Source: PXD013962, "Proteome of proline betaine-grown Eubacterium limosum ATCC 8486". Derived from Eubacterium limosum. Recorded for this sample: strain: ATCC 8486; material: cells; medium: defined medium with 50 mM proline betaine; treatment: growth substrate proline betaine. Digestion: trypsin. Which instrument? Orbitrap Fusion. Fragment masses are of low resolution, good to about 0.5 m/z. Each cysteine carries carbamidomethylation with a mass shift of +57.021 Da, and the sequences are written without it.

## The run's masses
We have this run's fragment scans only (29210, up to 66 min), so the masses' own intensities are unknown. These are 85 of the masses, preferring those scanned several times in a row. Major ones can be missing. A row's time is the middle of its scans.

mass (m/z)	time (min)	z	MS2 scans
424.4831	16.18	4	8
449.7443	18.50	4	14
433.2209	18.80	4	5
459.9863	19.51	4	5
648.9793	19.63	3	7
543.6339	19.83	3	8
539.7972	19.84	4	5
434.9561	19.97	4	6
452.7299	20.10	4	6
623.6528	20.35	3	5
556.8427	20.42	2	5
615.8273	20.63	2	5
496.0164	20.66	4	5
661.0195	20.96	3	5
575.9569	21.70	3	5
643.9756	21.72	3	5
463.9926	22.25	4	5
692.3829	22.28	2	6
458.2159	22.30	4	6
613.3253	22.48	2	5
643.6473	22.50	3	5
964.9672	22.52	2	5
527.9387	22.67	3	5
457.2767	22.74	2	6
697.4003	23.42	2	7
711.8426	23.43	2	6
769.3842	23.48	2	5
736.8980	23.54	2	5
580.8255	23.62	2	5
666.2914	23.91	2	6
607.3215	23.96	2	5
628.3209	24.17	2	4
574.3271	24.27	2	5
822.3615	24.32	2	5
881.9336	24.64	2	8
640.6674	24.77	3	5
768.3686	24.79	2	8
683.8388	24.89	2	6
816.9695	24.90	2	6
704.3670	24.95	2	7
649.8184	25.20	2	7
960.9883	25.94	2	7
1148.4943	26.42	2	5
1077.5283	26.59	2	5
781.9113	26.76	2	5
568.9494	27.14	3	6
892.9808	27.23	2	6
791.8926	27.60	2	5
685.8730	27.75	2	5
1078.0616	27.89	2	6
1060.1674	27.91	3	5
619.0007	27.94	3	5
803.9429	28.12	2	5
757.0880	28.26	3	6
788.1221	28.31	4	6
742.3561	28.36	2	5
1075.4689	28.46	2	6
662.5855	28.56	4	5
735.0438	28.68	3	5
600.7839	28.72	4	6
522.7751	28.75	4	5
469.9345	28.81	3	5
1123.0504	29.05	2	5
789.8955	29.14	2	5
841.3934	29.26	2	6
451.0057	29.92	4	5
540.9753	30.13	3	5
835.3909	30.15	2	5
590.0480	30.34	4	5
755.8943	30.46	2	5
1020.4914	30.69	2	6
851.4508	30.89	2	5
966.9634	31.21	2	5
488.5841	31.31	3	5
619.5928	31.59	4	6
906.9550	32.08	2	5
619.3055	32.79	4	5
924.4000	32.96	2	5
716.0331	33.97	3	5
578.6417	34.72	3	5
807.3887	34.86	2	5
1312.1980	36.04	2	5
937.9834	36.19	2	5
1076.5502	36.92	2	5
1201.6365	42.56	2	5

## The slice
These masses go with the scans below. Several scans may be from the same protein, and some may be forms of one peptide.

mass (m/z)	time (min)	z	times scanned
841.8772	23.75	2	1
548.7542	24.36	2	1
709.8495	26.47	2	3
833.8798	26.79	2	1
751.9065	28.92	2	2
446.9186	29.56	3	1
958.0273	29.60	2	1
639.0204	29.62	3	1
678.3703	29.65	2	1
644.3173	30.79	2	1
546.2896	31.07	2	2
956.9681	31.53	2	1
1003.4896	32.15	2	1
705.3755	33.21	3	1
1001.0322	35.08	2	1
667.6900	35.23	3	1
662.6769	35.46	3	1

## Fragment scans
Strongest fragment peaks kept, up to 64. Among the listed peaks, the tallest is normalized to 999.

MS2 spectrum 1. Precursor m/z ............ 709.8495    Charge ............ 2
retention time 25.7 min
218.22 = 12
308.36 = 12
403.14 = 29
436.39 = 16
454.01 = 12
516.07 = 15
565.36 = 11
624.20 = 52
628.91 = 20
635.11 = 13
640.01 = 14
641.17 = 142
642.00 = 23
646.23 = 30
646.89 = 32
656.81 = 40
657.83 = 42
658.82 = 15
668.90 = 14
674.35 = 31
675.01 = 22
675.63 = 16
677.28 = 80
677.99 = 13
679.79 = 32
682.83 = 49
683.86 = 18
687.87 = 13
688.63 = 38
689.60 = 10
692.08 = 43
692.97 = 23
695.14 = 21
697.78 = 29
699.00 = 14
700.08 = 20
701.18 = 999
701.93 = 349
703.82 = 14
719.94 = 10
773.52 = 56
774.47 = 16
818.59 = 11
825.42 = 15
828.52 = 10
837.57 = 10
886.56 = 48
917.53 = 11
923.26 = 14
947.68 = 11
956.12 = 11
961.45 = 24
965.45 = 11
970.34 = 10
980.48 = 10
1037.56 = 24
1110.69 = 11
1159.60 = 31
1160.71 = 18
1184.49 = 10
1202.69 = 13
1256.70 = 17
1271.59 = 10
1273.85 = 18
Peak labels: 773.52 [y7] | 886.56 [y8] | 1159.60 [y10] | 646.23 [b5] | 403.14 [b3-NH3] | 1037.56 [b9-NH3] | 701.18 [parent-H2O²⁺] | 774.47 [y7 13C] | 1160.71 [y10 13C]
First choice: QMCLLAHEAFAK (high)
From: short-chain-enoyl-CoA hydratase (B2M23_07590, A0AAC9QTL3)

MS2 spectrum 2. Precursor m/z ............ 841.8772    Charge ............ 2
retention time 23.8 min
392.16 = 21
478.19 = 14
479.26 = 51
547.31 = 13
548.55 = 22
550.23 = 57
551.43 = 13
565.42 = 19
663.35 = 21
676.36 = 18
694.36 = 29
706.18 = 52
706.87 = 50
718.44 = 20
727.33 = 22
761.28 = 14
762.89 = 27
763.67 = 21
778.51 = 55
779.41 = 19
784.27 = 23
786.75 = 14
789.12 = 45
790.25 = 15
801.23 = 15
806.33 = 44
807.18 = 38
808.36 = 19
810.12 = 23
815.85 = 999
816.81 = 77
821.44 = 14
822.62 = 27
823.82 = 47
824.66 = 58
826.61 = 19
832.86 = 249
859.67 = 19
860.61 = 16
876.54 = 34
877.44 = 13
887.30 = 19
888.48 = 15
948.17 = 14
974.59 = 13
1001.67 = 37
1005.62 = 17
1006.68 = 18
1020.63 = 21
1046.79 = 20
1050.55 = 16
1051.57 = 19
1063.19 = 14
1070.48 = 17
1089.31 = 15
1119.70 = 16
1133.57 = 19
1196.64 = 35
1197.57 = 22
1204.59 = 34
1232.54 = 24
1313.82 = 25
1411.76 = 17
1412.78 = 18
Peak labels: 392.16 [y3] | 479.26 [y4] | 550.23 [y5] | 1196.64 [y11] | 762.89 [y14²⁺] | 806.33 [b8] | 1133.57 [b11] | 1204.59 [b12] | 832.86 [parent-H2O²⁺] | 551.43 [y5 13C] | 1197.57 [y11 13C]
First choice: SAINTGM(ox)DVDLASGCR (high)
From: short-chain-enoyl-CoA hydratase (B2M23_07590, A0AAC9QTL3)

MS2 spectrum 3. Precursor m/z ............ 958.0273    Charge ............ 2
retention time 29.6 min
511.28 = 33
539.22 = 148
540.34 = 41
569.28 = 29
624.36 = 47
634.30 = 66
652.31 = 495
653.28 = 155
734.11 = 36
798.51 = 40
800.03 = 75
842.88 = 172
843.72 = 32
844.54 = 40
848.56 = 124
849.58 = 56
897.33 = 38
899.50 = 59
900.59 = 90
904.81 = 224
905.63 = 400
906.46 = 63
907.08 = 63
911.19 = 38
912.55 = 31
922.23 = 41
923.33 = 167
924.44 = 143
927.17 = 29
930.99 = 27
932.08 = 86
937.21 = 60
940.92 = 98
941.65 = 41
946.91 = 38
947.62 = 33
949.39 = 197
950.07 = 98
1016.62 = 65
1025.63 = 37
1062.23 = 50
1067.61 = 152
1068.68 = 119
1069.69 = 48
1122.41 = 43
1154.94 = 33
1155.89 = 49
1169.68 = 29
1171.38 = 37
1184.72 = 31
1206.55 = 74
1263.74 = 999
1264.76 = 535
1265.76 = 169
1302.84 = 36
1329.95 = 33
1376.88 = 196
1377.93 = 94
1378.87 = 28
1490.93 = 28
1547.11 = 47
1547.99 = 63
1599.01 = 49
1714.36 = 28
Peak labels: 899.50 [y9] | 1067.61 [y11] | 1263.74 [y13] | 1376.88 [y14] | 842.88 [y17²⁺] | 539.22 [b5] | 652.31 [b6] | 848.56 [b8] | 1016.62 [b10] | 1184.72 [b12] | 634.30 [b6-H2O] | 511.28 [a5] | 624.36 [a6] | 540.34 [b5 13C] | 653.28 [b6 13C] | 849.58 [b8 13C] | 1068.68 [y11 13C] | 1264.76 [y13 13C] | 1377.93 [y14 13C]
First choice: CAHGLLPVPAPATAEIIGK (fairly high)
From: Pyridinium-3,5-bisthiocarboxylic acid mononucleotide nickel insertion protein (larC, A0ABT5USZ5)

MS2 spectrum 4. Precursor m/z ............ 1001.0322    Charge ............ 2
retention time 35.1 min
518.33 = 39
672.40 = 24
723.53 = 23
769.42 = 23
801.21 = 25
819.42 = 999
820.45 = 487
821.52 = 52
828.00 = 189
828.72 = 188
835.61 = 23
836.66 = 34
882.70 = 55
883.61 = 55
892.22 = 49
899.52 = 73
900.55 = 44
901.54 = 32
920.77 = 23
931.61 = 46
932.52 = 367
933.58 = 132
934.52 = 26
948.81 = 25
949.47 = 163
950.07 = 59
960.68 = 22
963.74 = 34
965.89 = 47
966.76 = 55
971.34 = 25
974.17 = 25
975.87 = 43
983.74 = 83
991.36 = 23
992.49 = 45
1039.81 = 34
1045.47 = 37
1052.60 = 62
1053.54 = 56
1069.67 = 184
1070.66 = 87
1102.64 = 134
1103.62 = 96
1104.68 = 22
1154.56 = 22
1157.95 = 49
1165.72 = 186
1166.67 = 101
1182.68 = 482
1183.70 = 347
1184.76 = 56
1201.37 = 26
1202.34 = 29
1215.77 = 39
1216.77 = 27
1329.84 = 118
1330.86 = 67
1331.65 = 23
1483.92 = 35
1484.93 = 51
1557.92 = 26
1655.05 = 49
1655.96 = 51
Peak labels: 518.33 [y5] | 819.42 [y8] | 932.52 [y9] | 1102.64 [y11] | 1215.77 [y12] | 1329.84 [y13] | 1557.92 [y15] | 1655.05 [y16] | 828.00 [y16²⁺] | 672.40 [b6] | 899.52 [b8] | 1069.67 [b10] | 1182.68 [b11] | 1483.92 [b14] | 769.42 [b7-NH3] | 1052.60 [b10-NH3] | 1165.72 [b11-NH3] | 820.45 [y8 13C] | 900.55 [b8 13C] | 933.58 [y9 13C] | 1070.66 [b10 13C] | 1103.62 [y11 13C] | 1166.67 [b11-NH3 13C] | 1183.70 [b11 13C] | 1216.77 [y12 13C] | 1330.86 [y13 13C] | 1655.96 [y16 13C]
First choice: FAQPEVNLGIIPGFGGTQR (low); FAQPEVNLGILPGFGGTQR (low)
These differ only by I and L, which have the same mass.
From: short-chain-enoyl-CoA hydratase (B2M23_07590, A0AAC9QTL3)

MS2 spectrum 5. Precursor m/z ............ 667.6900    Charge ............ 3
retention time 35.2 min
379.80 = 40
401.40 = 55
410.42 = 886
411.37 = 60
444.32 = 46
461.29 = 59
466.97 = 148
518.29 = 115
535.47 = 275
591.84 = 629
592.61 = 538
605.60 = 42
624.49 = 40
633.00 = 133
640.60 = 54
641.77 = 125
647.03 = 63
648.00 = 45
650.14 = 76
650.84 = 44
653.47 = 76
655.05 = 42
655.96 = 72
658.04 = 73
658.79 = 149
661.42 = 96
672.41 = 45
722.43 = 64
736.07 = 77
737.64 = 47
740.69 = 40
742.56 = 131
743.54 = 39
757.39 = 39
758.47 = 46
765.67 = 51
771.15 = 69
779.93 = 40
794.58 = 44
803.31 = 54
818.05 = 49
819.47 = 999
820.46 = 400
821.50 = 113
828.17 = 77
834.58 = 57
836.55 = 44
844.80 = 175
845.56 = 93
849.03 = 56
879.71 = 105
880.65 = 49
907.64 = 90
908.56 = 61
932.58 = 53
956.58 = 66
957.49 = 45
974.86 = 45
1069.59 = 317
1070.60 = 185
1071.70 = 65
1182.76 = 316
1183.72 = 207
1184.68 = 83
Peak labels: 461.29 [y4] | 518.29 [y5] | 722.43 [y7] | 819.47 [y8] | 410.42 [y8²⁺] | 932.58 [y9] | 466.97 [y9²⁺] | 828.17 [y16²⁺] | 672.41 [b6] | 956.58 [b9] | 1069.59 [b10] | 535.47 [b10²⁺] | 1182.76 [b11] | 591.84 [b11²⁺] | 742.56 [b14²⁺] | 820.46 [y8 13C] | 957.49 [b9 13C] | 1070.60 [b10 13C] | 1183.72 [b11 13C]
First choice: FAQPEVNLGIIPGFGGTQR (low); FAQPEVNLGILPGFGGTQR (low)
These differ only by I and L, which have the same mass.
From: short-chain-enoyl-CoA hydratase (B2M23_07590, A0AAC9QTL3)

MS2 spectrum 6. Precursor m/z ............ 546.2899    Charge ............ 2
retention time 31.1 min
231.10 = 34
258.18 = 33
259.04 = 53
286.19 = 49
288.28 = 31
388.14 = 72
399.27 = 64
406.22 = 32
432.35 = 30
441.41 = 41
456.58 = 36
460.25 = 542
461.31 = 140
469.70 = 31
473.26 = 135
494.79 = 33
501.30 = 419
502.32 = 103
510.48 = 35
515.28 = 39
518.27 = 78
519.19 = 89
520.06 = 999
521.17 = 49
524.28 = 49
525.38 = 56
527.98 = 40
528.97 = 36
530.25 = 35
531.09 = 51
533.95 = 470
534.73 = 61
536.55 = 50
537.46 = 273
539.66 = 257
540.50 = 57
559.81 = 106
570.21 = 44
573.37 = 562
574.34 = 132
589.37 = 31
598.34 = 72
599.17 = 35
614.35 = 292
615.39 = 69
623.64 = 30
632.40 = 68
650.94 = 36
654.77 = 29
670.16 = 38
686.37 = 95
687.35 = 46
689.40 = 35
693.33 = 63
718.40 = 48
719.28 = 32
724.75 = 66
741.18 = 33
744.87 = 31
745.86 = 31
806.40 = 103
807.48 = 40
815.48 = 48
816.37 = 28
Peak labels: 288.28 [y2] | 460.25 [y4] | 573.37 [y5] | 686.37 [y6] | 815.48 [y7] | 406.22 [b3] | 519.19 [b4] | 632.40 [b5] | 259.04 [b2-H2O] | 388.14 [b3-H2O] | 501.30 [b4-H2O] | 614.35 [b5-H2O] | 537.46 [parent-H2O²⁺] | 461.31 [y4 13C] | 502.32 [b4-H2O 13C] | 574.34 [y5 13C] | 615.39 [b5-H2O 13C] | 687.35 [y6 13C] | 816.37 [y7 13C]
First choice: EFEILN(deam)GLR (high)
From: Pyridinium-3,5-bisthiocarboxylic acid mononucleotide nickel insertion protein (larC, A0ABT5USZ5)

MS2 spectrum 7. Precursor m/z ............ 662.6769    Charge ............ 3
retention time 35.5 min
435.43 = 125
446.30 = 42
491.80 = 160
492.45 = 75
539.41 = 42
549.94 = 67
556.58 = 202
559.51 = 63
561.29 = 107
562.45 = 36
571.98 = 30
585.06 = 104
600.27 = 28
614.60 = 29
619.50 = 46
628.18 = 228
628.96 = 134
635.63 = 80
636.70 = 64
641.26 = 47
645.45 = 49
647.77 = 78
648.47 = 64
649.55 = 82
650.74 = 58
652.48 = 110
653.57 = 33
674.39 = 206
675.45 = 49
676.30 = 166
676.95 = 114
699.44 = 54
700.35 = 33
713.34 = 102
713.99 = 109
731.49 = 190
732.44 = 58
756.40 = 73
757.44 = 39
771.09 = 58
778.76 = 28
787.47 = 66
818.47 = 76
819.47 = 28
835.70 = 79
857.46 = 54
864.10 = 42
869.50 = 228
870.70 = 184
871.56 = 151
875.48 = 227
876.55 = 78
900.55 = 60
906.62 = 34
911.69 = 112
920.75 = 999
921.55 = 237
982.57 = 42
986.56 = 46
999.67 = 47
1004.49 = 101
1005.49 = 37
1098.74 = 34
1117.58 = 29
Peak labels: 446.30 [y4] | 561.29 [y5] | 674.39 [y6] | 731.49 [y7] | 818.47 [y8] | 875.48 [y9] | 1004.49 [y10] | 1117.58 [y11] | 559.51 [y11²⁺] | 600.27 [b5] | 699.44 [b6] | 756.40 [b7] | 869.50 [b8] | 435.43 [b8²⁺] | 982.57 [b9] | 491.80 [b9²⁺] | 556.58 [b10²⁺] | 585.06 [b11²⁺] | 628.18 [b12²⁺] | 771.09 [b15²⁺] | 920.75 [b18²⁺] | 911.69 [b18-H2O²⁺] | 713.34 [b14²⁺ or y7-H2O] | 562.45 [y5 13C] | 675.45 [y6 13C] | 732.44 [y7 13C] | 757.44 [b7 13C] | 819.47 [y8 13C] | 876.55 [y9 13C] | 1005.49 [y10 13C]
First choice: HFSDIVGIIEGSGLDEAVK (high)
From: Pyridinium-3,5-bisthiocarboxylic acid mononucleotide nickel insertion protein (larC, A0ABT5USZ5)

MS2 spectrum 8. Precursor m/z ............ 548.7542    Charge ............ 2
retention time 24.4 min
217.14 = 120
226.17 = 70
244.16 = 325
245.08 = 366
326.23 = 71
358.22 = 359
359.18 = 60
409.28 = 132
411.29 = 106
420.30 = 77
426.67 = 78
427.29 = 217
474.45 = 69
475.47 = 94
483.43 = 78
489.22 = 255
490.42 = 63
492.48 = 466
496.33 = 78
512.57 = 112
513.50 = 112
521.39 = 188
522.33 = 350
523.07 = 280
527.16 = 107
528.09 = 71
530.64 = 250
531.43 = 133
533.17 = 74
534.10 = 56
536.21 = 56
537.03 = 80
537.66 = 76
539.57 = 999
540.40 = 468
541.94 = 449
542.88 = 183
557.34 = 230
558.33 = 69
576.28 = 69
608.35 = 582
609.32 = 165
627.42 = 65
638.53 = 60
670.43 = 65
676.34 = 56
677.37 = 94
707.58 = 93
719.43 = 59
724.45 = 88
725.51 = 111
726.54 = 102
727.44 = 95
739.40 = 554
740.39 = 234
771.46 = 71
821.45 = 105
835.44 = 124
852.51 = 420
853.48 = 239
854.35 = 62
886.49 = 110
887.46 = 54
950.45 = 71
Peak labels: 420.30 [y3] | 521.39 [y4] | 608.35 [y5] | 739.40 [y6] | 852.51 [y7] | 426.67 [y7²⁺] | 245.08 [b2] | 358.22 [b3] | 489.22 [b4] | 576.28 [b5] | 677.37 [b6] | 950.45 [b8] | 835.44 [y7-NH3] | 217.14 [a2] | 539.57 [parent-H2O²⁺] | 359.18 [b3 13C] | 490.42 [b4 13C] | 609.32 [y5 13C] | 740.39 [y6 13C] | 853.48 [y7 13C]
First choice: DELMSTCLK (high)
From: short-chain-enoyl-CoA hydratase (B2M23_07590, A0AAC9QTL3)

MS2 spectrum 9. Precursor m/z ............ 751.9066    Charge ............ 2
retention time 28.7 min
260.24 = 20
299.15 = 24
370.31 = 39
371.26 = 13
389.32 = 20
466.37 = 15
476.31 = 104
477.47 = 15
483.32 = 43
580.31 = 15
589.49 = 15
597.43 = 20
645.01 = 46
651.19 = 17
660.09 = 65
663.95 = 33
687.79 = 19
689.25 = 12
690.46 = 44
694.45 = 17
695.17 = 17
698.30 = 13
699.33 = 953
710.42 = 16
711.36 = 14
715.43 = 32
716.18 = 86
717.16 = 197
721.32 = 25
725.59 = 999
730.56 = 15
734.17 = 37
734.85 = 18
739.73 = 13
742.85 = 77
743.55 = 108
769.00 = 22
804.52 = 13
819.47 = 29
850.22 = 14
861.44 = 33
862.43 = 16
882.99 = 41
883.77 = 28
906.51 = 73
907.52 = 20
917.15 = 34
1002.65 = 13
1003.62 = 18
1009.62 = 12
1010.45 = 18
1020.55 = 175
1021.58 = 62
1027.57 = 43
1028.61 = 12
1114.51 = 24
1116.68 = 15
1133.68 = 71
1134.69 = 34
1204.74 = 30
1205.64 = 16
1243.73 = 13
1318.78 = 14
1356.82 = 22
Peak labels: 260.24 [y2] | 476.31 [y4] | 690.46 [y6] | 819.47 [y7] | 906.51 [y8] | 1020.55 [y9] | 1133.68 [y10] | 1204.74 [y11] | 660.09 [y12²⁺] | 716.18 [y13²⁺] | 299.15 [b3] | 370.31 [b4] | 483.32 [b5] | 1027.57 [b10] | 1114.51 [b11] | 1356.82 [b13] | 742.85 [parent-H2O²⁺] | 477.47 [y4 13C] | 907.52 [y8 13C] | 1021.58 [y9 13C] | 1028.61 [b10 13C] | 1134.69 [y10 13C] | 1205.64 [y11 13C]
First choice: ALNALNSETLSELK (high)
From: short-chain-enoyl-CoA hydratase (B2M23_07590, A0AAC9QTL3)

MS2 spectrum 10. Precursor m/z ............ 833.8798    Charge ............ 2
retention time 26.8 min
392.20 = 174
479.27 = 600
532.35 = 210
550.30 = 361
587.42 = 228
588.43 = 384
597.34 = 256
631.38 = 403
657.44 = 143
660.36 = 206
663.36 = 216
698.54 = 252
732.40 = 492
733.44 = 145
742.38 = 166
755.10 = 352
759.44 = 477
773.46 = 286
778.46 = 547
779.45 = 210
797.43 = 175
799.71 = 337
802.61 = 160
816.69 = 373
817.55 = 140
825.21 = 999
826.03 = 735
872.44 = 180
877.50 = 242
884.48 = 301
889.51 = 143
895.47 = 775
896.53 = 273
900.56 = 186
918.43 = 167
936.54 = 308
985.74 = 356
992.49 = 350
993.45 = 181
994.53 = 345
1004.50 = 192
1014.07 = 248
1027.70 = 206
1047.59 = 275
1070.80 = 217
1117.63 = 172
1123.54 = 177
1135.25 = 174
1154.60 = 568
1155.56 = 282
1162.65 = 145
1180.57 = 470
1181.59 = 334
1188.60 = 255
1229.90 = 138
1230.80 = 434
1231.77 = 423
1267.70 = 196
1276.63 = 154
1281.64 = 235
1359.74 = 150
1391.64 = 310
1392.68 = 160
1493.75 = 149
Relative to scan 2, this peptide measures about 15.99 Da lighter. Recurring here: scan 2's y3, y4 and y5. Shifted by that mass, divided by the ion's charge: that scan's b11 to 1117.63, b12 to 1188.60, y11 to 1180.57, y14²⁺ to 755.10.
Peak labels: 392.20 [y3] | 479.27 [y4] | 550.30 [y5] | 663.36 [y6] | 778.46 [y7] | 877.50 [y8] | 992.49 [y9] | 1123.54 [y10] | 1180.57 [y11] | 1281.64 [y12] | 698.54 [y13²⁺] | 755.10 [y14²⁺] | 889.51 [b9] | 1004.50 [b10] | 1117.63 [b11] | 1188.60 [b12] | 532.35 [y5-H2O] | 657.44 [b7-H2O] | 773.46 [b8-NH3] | 872.44 [b9-NH3] | 825.21 [parent-H2O²⁺] | 779.45 [y7 13C] | 993.45 [y9 13C] | 1181.59 [y11 13C]
First choice: SAINTGMDVDLASGCR (high)
From: short-chain-enoyl-CoA hydratase (B2M23_07590, A0AAC9QTL3)

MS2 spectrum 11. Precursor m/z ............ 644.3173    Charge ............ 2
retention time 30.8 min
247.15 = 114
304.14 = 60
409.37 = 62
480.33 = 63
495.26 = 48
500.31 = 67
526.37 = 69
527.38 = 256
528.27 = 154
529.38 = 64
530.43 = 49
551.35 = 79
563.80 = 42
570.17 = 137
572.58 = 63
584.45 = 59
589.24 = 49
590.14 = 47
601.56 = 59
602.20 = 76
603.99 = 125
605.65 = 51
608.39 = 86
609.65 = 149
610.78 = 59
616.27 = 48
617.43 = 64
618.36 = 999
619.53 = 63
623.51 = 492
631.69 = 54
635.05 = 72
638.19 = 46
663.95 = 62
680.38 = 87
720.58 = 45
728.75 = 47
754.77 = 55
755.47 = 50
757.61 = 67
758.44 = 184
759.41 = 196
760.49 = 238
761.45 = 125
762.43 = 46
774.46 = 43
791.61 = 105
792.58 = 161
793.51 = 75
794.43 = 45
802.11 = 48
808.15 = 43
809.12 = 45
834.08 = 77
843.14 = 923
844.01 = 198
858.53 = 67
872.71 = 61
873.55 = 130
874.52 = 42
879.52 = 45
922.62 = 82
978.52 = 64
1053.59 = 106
Peak labels: 409.37 [y3] | 480.33 [y4] | 551.35 [y5] | 680.38 [y6] | 922.62 [y8] | 1053.59 [y9] | 527.38 [y9²⁺] | 495.26 [b4] | 608.39 [b5] | 879.52 [b8] | 978.52 [b9]
First choice: SFMEIEAAVYK (fairly high)
From: Pyridinium-3,5-bisthiocarboxylic acid mononucleotide nickel insertion protein (larC, A0ABT5USZ5)

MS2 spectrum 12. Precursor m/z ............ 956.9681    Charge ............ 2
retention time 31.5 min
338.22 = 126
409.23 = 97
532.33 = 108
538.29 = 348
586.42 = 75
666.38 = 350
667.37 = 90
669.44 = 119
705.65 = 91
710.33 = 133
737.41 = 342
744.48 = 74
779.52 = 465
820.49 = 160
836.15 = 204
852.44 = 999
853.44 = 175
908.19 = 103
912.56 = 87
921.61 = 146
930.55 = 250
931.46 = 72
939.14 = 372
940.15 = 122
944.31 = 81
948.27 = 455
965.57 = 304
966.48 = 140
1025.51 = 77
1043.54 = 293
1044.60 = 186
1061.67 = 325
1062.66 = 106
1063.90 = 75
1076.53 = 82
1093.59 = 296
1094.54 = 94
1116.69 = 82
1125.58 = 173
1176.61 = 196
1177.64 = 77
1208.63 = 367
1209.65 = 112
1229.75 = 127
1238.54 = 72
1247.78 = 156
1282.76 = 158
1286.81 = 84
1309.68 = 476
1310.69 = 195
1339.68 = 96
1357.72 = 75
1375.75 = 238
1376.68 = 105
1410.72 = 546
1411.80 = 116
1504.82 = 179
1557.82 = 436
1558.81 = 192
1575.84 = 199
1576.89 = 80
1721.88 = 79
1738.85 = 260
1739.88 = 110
Peak labels: 338.22 [y2] | 409.23 [y3] | 538.29 [y4] | 666.38 [y5] | 737.41 [y6] | 852.44 [y7] | 965.57 [y8] | 1093.59 [y9] | 1208.63 [y10] | 1309.68 [y11] | 1410.72 [y12] | 1557.82 [y13] | 779.52 [y13²⁺] | 836.15 [y14²⁺] | 820.49 [b7] | 1061.67 [b9] | 1176.61 [b10] | 1247.78 [b11] | 1375.75 [b12] | 1504.82 [b13] | 1575.84 [b14] | 1738.85 [b15] | 1076.53 [y9-NH3] | 586.42 [b5-H2O] | 930.55 [b8-H2O] | 1043.54 [b9-H2O] | 1229.75 [b11-H2O] | 1357.72 [b12-H2O] | 1721.88 [b15-NH3] | 948.27 [parent-H2O²⁺] | 667.37 [y5 13C] | 853.44 [y7 13C] | 966.48 [y8 13C] | 1062.66 [b9 13C] | 1094.54 [y9 13C] | 1177.64 [b10 13C] | 1209.65 [y10 13C] | 1310.69 [y11 13C] | 1376.68 [b12 13C] | 1411.80 [y12 13C] | 1576.89 [b14 13C] | 1739.88 [b15 13C]
First choice: ELIFTTDQIDAQEAYR (high)
From: short-chain-enoyl-CoA hydratase (B2M23_07590, A0AAC9QTL3)

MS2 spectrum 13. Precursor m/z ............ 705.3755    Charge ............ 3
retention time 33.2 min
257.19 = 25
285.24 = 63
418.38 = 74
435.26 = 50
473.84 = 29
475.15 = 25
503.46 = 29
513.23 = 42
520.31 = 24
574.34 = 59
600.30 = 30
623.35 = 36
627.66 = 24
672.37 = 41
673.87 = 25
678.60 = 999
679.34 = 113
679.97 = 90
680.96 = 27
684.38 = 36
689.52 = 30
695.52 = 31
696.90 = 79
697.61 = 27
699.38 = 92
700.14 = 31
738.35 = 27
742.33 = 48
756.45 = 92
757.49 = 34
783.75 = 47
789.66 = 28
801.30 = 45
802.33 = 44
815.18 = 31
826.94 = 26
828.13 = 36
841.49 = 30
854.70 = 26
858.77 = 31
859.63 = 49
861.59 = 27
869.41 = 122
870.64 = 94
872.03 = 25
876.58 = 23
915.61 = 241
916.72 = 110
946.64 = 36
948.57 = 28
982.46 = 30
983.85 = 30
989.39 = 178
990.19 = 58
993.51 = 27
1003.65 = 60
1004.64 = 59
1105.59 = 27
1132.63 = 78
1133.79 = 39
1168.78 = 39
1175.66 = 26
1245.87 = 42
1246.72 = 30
Compared with scan 7, the neutral mass is about 128.10 Da heavier. Recurring here: scan 7's b5, b6, b7, b8 and b9. Moved by the same mass: that scan's y4 to 574.34 (y5 here), y5 to 689.52 (y6 here), y7 to 859.63 (y8 here), y8 to 946.64 (y9 here), y9 to 1003.65 (y10 here).
Peak labels: 574.34 [y5] | 689.52 [y6] | 859.63 [y8] | 946.64 [y9] | 1003.65 [y10] | 1132.63 [y11] | 623.35 [y12²⁺] | 679.97 [y13²⁺] | 872.03 [y17²⁺] | 915.61 [y18²⁺] | 989.39 [y19²⁺] | 285.24 [b2] | 600.30 [b5] | 699.38 [b6] | 756.45 [b7] | 869.41 [b8] | 982.46 [b9] | 1168.78 [b11] | 738.35 [b7-H2O] | 757.49 [b7 13C] | 1133.79 [y11 13C]
First choice: HFSDIVGIIEGSGLDEAVKK (high)
From: Pyridinium-3,5-bisthiocarboxylic acid mononucleotide nickel insertion protein (larC, A0ABT5USZ5)

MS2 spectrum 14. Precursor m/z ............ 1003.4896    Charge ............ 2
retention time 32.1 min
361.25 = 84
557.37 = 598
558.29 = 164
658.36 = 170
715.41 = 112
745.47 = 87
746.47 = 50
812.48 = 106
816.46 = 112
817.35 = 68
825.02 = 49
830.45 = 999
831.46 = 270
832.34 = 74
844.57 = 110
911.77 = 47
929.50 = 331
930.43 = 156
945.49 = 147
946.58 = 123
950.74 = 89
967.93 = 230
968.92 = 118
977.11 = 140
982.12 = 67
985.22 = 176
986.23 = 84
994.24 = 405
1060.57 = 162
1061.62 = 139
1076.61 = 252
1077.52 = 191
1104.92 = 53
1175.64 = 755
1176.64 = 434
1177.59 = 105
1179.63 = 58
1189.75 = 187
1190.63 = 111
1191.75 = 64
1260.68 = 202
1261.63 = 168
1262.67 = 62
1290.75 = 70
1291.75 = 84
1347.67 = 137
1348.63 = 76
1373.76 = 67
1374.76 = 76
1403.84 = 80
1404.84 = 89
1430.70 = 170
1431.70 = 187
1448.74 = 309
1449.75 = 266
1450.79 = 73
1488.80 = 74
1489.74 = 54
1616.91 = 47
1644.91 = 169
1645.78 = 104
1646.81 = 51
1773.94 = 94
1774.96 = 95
Peak labels: 361.25 [y3] | 557.37 [y5] | 658.36 [y6] | 715.41 [y7] | 830.45 [y8] | 929.50 [y9] | 1060.57 [y10] | 1189.75 [y11] | 1260.68 [y12] | 1373.76 [y13] | 1488.80 [y14] | 844.57 [y17²⁺] | 745.47 [b8] | 816.46 [b9] | 945.49 [b10] | 1076.61 [b11] | 1175.64 [b12] | 1290.75 [b13] | 1347.67 [b14] | 1448.74 [b15] | 1644.91 [b17] | 1773.94 [b18] | 812.48 [y8-H2O] | 1430.70 [b15-H2O] | 1431.70 [b15-NH3] | 994.24 [parent-H2O²⁺] | 558.29 [y5 13C] | 746.47 [b8 13C] | 817.35 [b9 13C] | 831.46 [y8 13C] | 930.43 [y9 13C] | 1077.52 [b11 13C] | 1176.64 [b12 13C] | 1190.63 [y11 13C] | 1261.63 [y12 13C] | 1348.63 [b14 13C] | 1449.75 [b15 13C] | 1489.74 [y14 13C] | 1645.78 [b17 13C] | 1774.96 [b18 13C]
First choice: AFVAGADIAEMVN(deam)GTPVEGR with an M+1 precursor (medium)
From: short-chain-enoyl-CoA hydratase (B2M23_07590, A0AAC9QTL3), if the peptide is right

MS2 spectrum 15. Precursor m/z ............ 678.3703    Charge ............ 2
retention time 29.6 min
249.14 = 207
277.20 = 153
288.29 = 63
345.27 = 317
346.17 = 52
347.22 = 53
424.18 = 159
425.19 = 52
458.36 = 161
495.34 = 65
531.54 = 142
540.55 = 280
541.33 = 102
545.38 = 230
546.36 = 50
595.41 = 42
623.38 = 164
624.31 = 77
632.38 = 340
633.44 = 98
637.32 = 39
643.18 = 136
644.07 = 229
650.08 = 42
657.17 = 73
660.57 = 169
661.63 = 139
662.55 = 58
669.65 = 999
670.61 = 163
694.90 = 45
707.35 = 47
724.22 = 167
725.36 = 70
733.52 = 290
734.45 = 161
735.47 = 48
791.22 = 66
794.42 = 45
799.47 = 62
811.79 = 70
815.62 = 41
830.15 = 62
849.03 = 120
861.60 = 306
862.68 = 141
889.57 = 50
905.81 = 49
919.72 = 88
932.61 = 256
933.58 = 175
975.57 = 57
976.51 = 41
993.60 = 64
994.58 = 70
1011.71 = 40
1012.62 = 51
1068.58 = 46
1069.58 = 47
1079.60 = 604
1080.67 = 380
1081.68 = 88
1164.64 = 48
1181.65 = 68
Peak labels: 288.29 [y2] | 345.27 [y3] | 458.36 [y4] | 545.38 [y5] | 632.38 [y6] | 733.52 [y7] | 861.60 [y8] | 932.61 [y9] | 1079.60 [y10] | 540.55 [y10²⁺] | 277.20 [b2] | 424.18 [b3] | 495.34 [b4] | 623.38 [b5] | 1068.58 [b10] | 1181.65 [b11] | 531.54 [y10-H2O²⁺] | 707.35 [b6-NH3] | 794.42 [b7-NH3] | 993.60 [b9-H2O] | 994.58 [b9-NH3] | 1164.64 [b11-NH3] | 249.14 [a2] | 595.41 [a5] | 669.65 [parent-H2O²⁺] | 425.19 [b3 13C] | 546.36 [y5 13C] | 624.31 [b5 13C] | 633.44 [y6 13C] | 734.45 [y7 13C] | 862.68 [y8 13C] | 933.58 [y9 13C] | 1080.67 [y10 13C]
First choice: YIFAQTSSIGLR (high)
From: Pyridinium-3,5-bisthiocarboxylic acid mononucleotide nickel insertion protein (larC, A0ABT5USZ5)

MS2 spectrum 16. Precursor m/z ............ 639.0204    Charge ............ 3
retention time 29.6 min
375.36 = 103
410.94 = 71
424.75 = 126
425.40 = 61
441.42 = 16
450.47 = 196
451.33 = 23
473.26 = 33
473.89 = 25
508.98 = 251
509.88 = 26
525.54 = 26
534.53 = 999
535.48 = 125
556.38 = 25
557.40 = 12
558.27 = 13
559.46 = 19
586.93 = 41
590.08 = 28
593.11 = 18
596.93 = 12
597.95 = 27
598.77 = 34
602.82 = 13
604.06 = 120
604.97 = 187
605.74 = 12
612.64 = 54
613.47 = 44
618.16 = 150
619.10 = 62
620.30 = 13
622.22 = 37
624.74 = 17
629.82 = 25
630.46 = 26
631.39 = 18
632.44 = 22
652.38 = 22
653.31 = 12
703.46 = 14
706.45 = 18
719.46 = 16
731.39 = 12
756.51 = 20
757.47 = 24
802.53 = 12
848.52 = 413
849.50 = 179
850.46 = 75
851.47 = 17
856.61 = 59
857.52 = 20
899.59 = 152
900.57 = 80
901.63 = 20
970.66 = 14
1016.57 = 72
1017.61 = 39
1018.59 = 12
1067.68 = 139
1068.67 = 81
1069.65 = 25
Same neutral mass as scan 3, in a different charge state and at about the same time. Shared peaks include scan 3's b6, b8, b10, y9 and y11.
Peak labels: 630.46 [y6] | 899.59 [y9] | 450.47 [y9²⁺] | 1067.68 [y11] | 534.53 [y11²⁺] | 632.44 [y13²⁺] | 652.38 [b6] | 375.36 [b7²⁺] | 848.52 [b8] | 424.75 [b8²⁺] | 473.26 [b9²⁺] | 1016.57 [b10] | 508.98 [b10²⁺] | 856.61 [b17²⁺] | 653.31 [b6 13C] | 849.50 [b8 13C] | 900.57 [y9 13C] | 1017.61 [b10 13C] | 1068.67 [y11 13C]
First choice: CAHGLLPVPAPATAEIIGK (high)
From: Pyridinium-3,5-bisthiocarboxylic acid mononucleotide nickel insertion protein (larC, A0ABT5USZ5)

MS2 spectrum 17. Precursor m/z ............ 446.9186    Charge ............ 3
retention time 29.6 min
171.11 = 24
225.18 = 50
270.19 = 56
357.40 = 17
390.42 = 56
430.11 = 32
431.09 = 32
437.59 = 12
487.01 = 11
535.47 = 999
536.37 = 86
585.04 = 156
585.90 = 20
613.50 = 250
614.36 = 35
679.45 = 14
Peak labels: 535.47 [y9²⁺] | 585.04 [y10²⁺] | 390.42 [y10³⁺] | 613.50 [y11²⁺] | 171.11 [b2] | 270.19 [b3]
First choice: LGVPGFHLEIEK (fairly high)
From: Pyridinium-3,5-bisthiocarboxylic acid mononucleotide nickel insertion protein (larC, A0ABT5USZ5)

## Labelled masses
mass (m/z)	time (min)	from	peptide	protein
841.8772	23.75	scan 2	SAINTGM(ox)DVDLASGCR	short-chain-enoyl-CoA hydratase (A0AAC9QTL3)
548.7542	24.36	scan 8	DELMSTCLK	short-chain-enoyl-CoA hydratase (A0AAC9QTL3)
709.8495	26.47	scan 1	QMCLLAHEAFAK	short-chain-enoyl-CoA hydratase (A0AAC9QTL3)
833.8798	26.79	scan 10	SAINTGMDVDLASGCR	short-chain-enoyl-CoA hydratase (A0AAC9QTL3)
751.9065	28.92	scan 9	ALNALNSETLSELK	short-chain-enoyl-CoA hydratase (A0AAC9QTL3)
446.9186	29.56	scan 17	LGVPGFHLEIEK	larC
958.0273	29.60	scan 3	CAHGLLPVPAPATAEIIGK	larC
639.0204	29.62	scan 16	CAHGLLPVPAPATAEIIGK	larC
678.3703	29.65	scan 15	YIFAQTSSIGLR	larC
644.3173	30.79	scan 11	SFMEIEAAVYK	larC
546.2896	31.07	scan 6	EFEILN(deam)GLR	larC
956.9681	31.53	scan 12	ELIFTTDQIDAQEAYR	short-chain-enoyl-CoA hydratase (A0AAC9QTL3)
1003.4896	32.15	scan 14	AFVAGADIAEMVN(deam)GTPVEGR with an M+1 precursor (uncertain)	short-chain-enoyl-CoA hydratase (A0AAC9QTL3), if the peptide is right
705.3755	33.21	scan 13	HFSDIVGIIEGSGLDEAVKK	larC
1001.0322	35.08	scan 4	FAQPEVNLGIIPGFGGTQR (I or L uncertain)	short-chain-enoyl-CoA hydratase (A0AAC9QTL3)
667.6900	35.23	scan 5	FAQPEVNLGIIPGFGGTQR (I or L uncertain)	short-chain-enoyl-CoA hydratase (A0AAC9QTL3)
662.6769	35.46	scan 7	HFSDIVGIIEGSGLDEAVK	larC

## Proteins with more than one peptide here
- Scans 1, 2, 4, 5, 8, 9, 10 and 12: 6 peptides of short-chain-enoyl-CoA hydratase (B2M23_07590, A0AAC9QTL3). These scans cover residues 22-35, 79-90, 128-146, 158-173, 184-192 and 210-225 of its 258 residues. Scan 14 may belong here too.
- Scans 3, 6, 7, 11, 13, 15, 16 and 17: 7 peptides of Pyridinium-3,5-bisthiocarboxylic acid mononucleotide nickel insertion protein (larC, A0ABT5USZ5). These scans cover residues 38-49, 73-92, 159-177, 226-234, 308-319 and 372-382 of its 384 residues.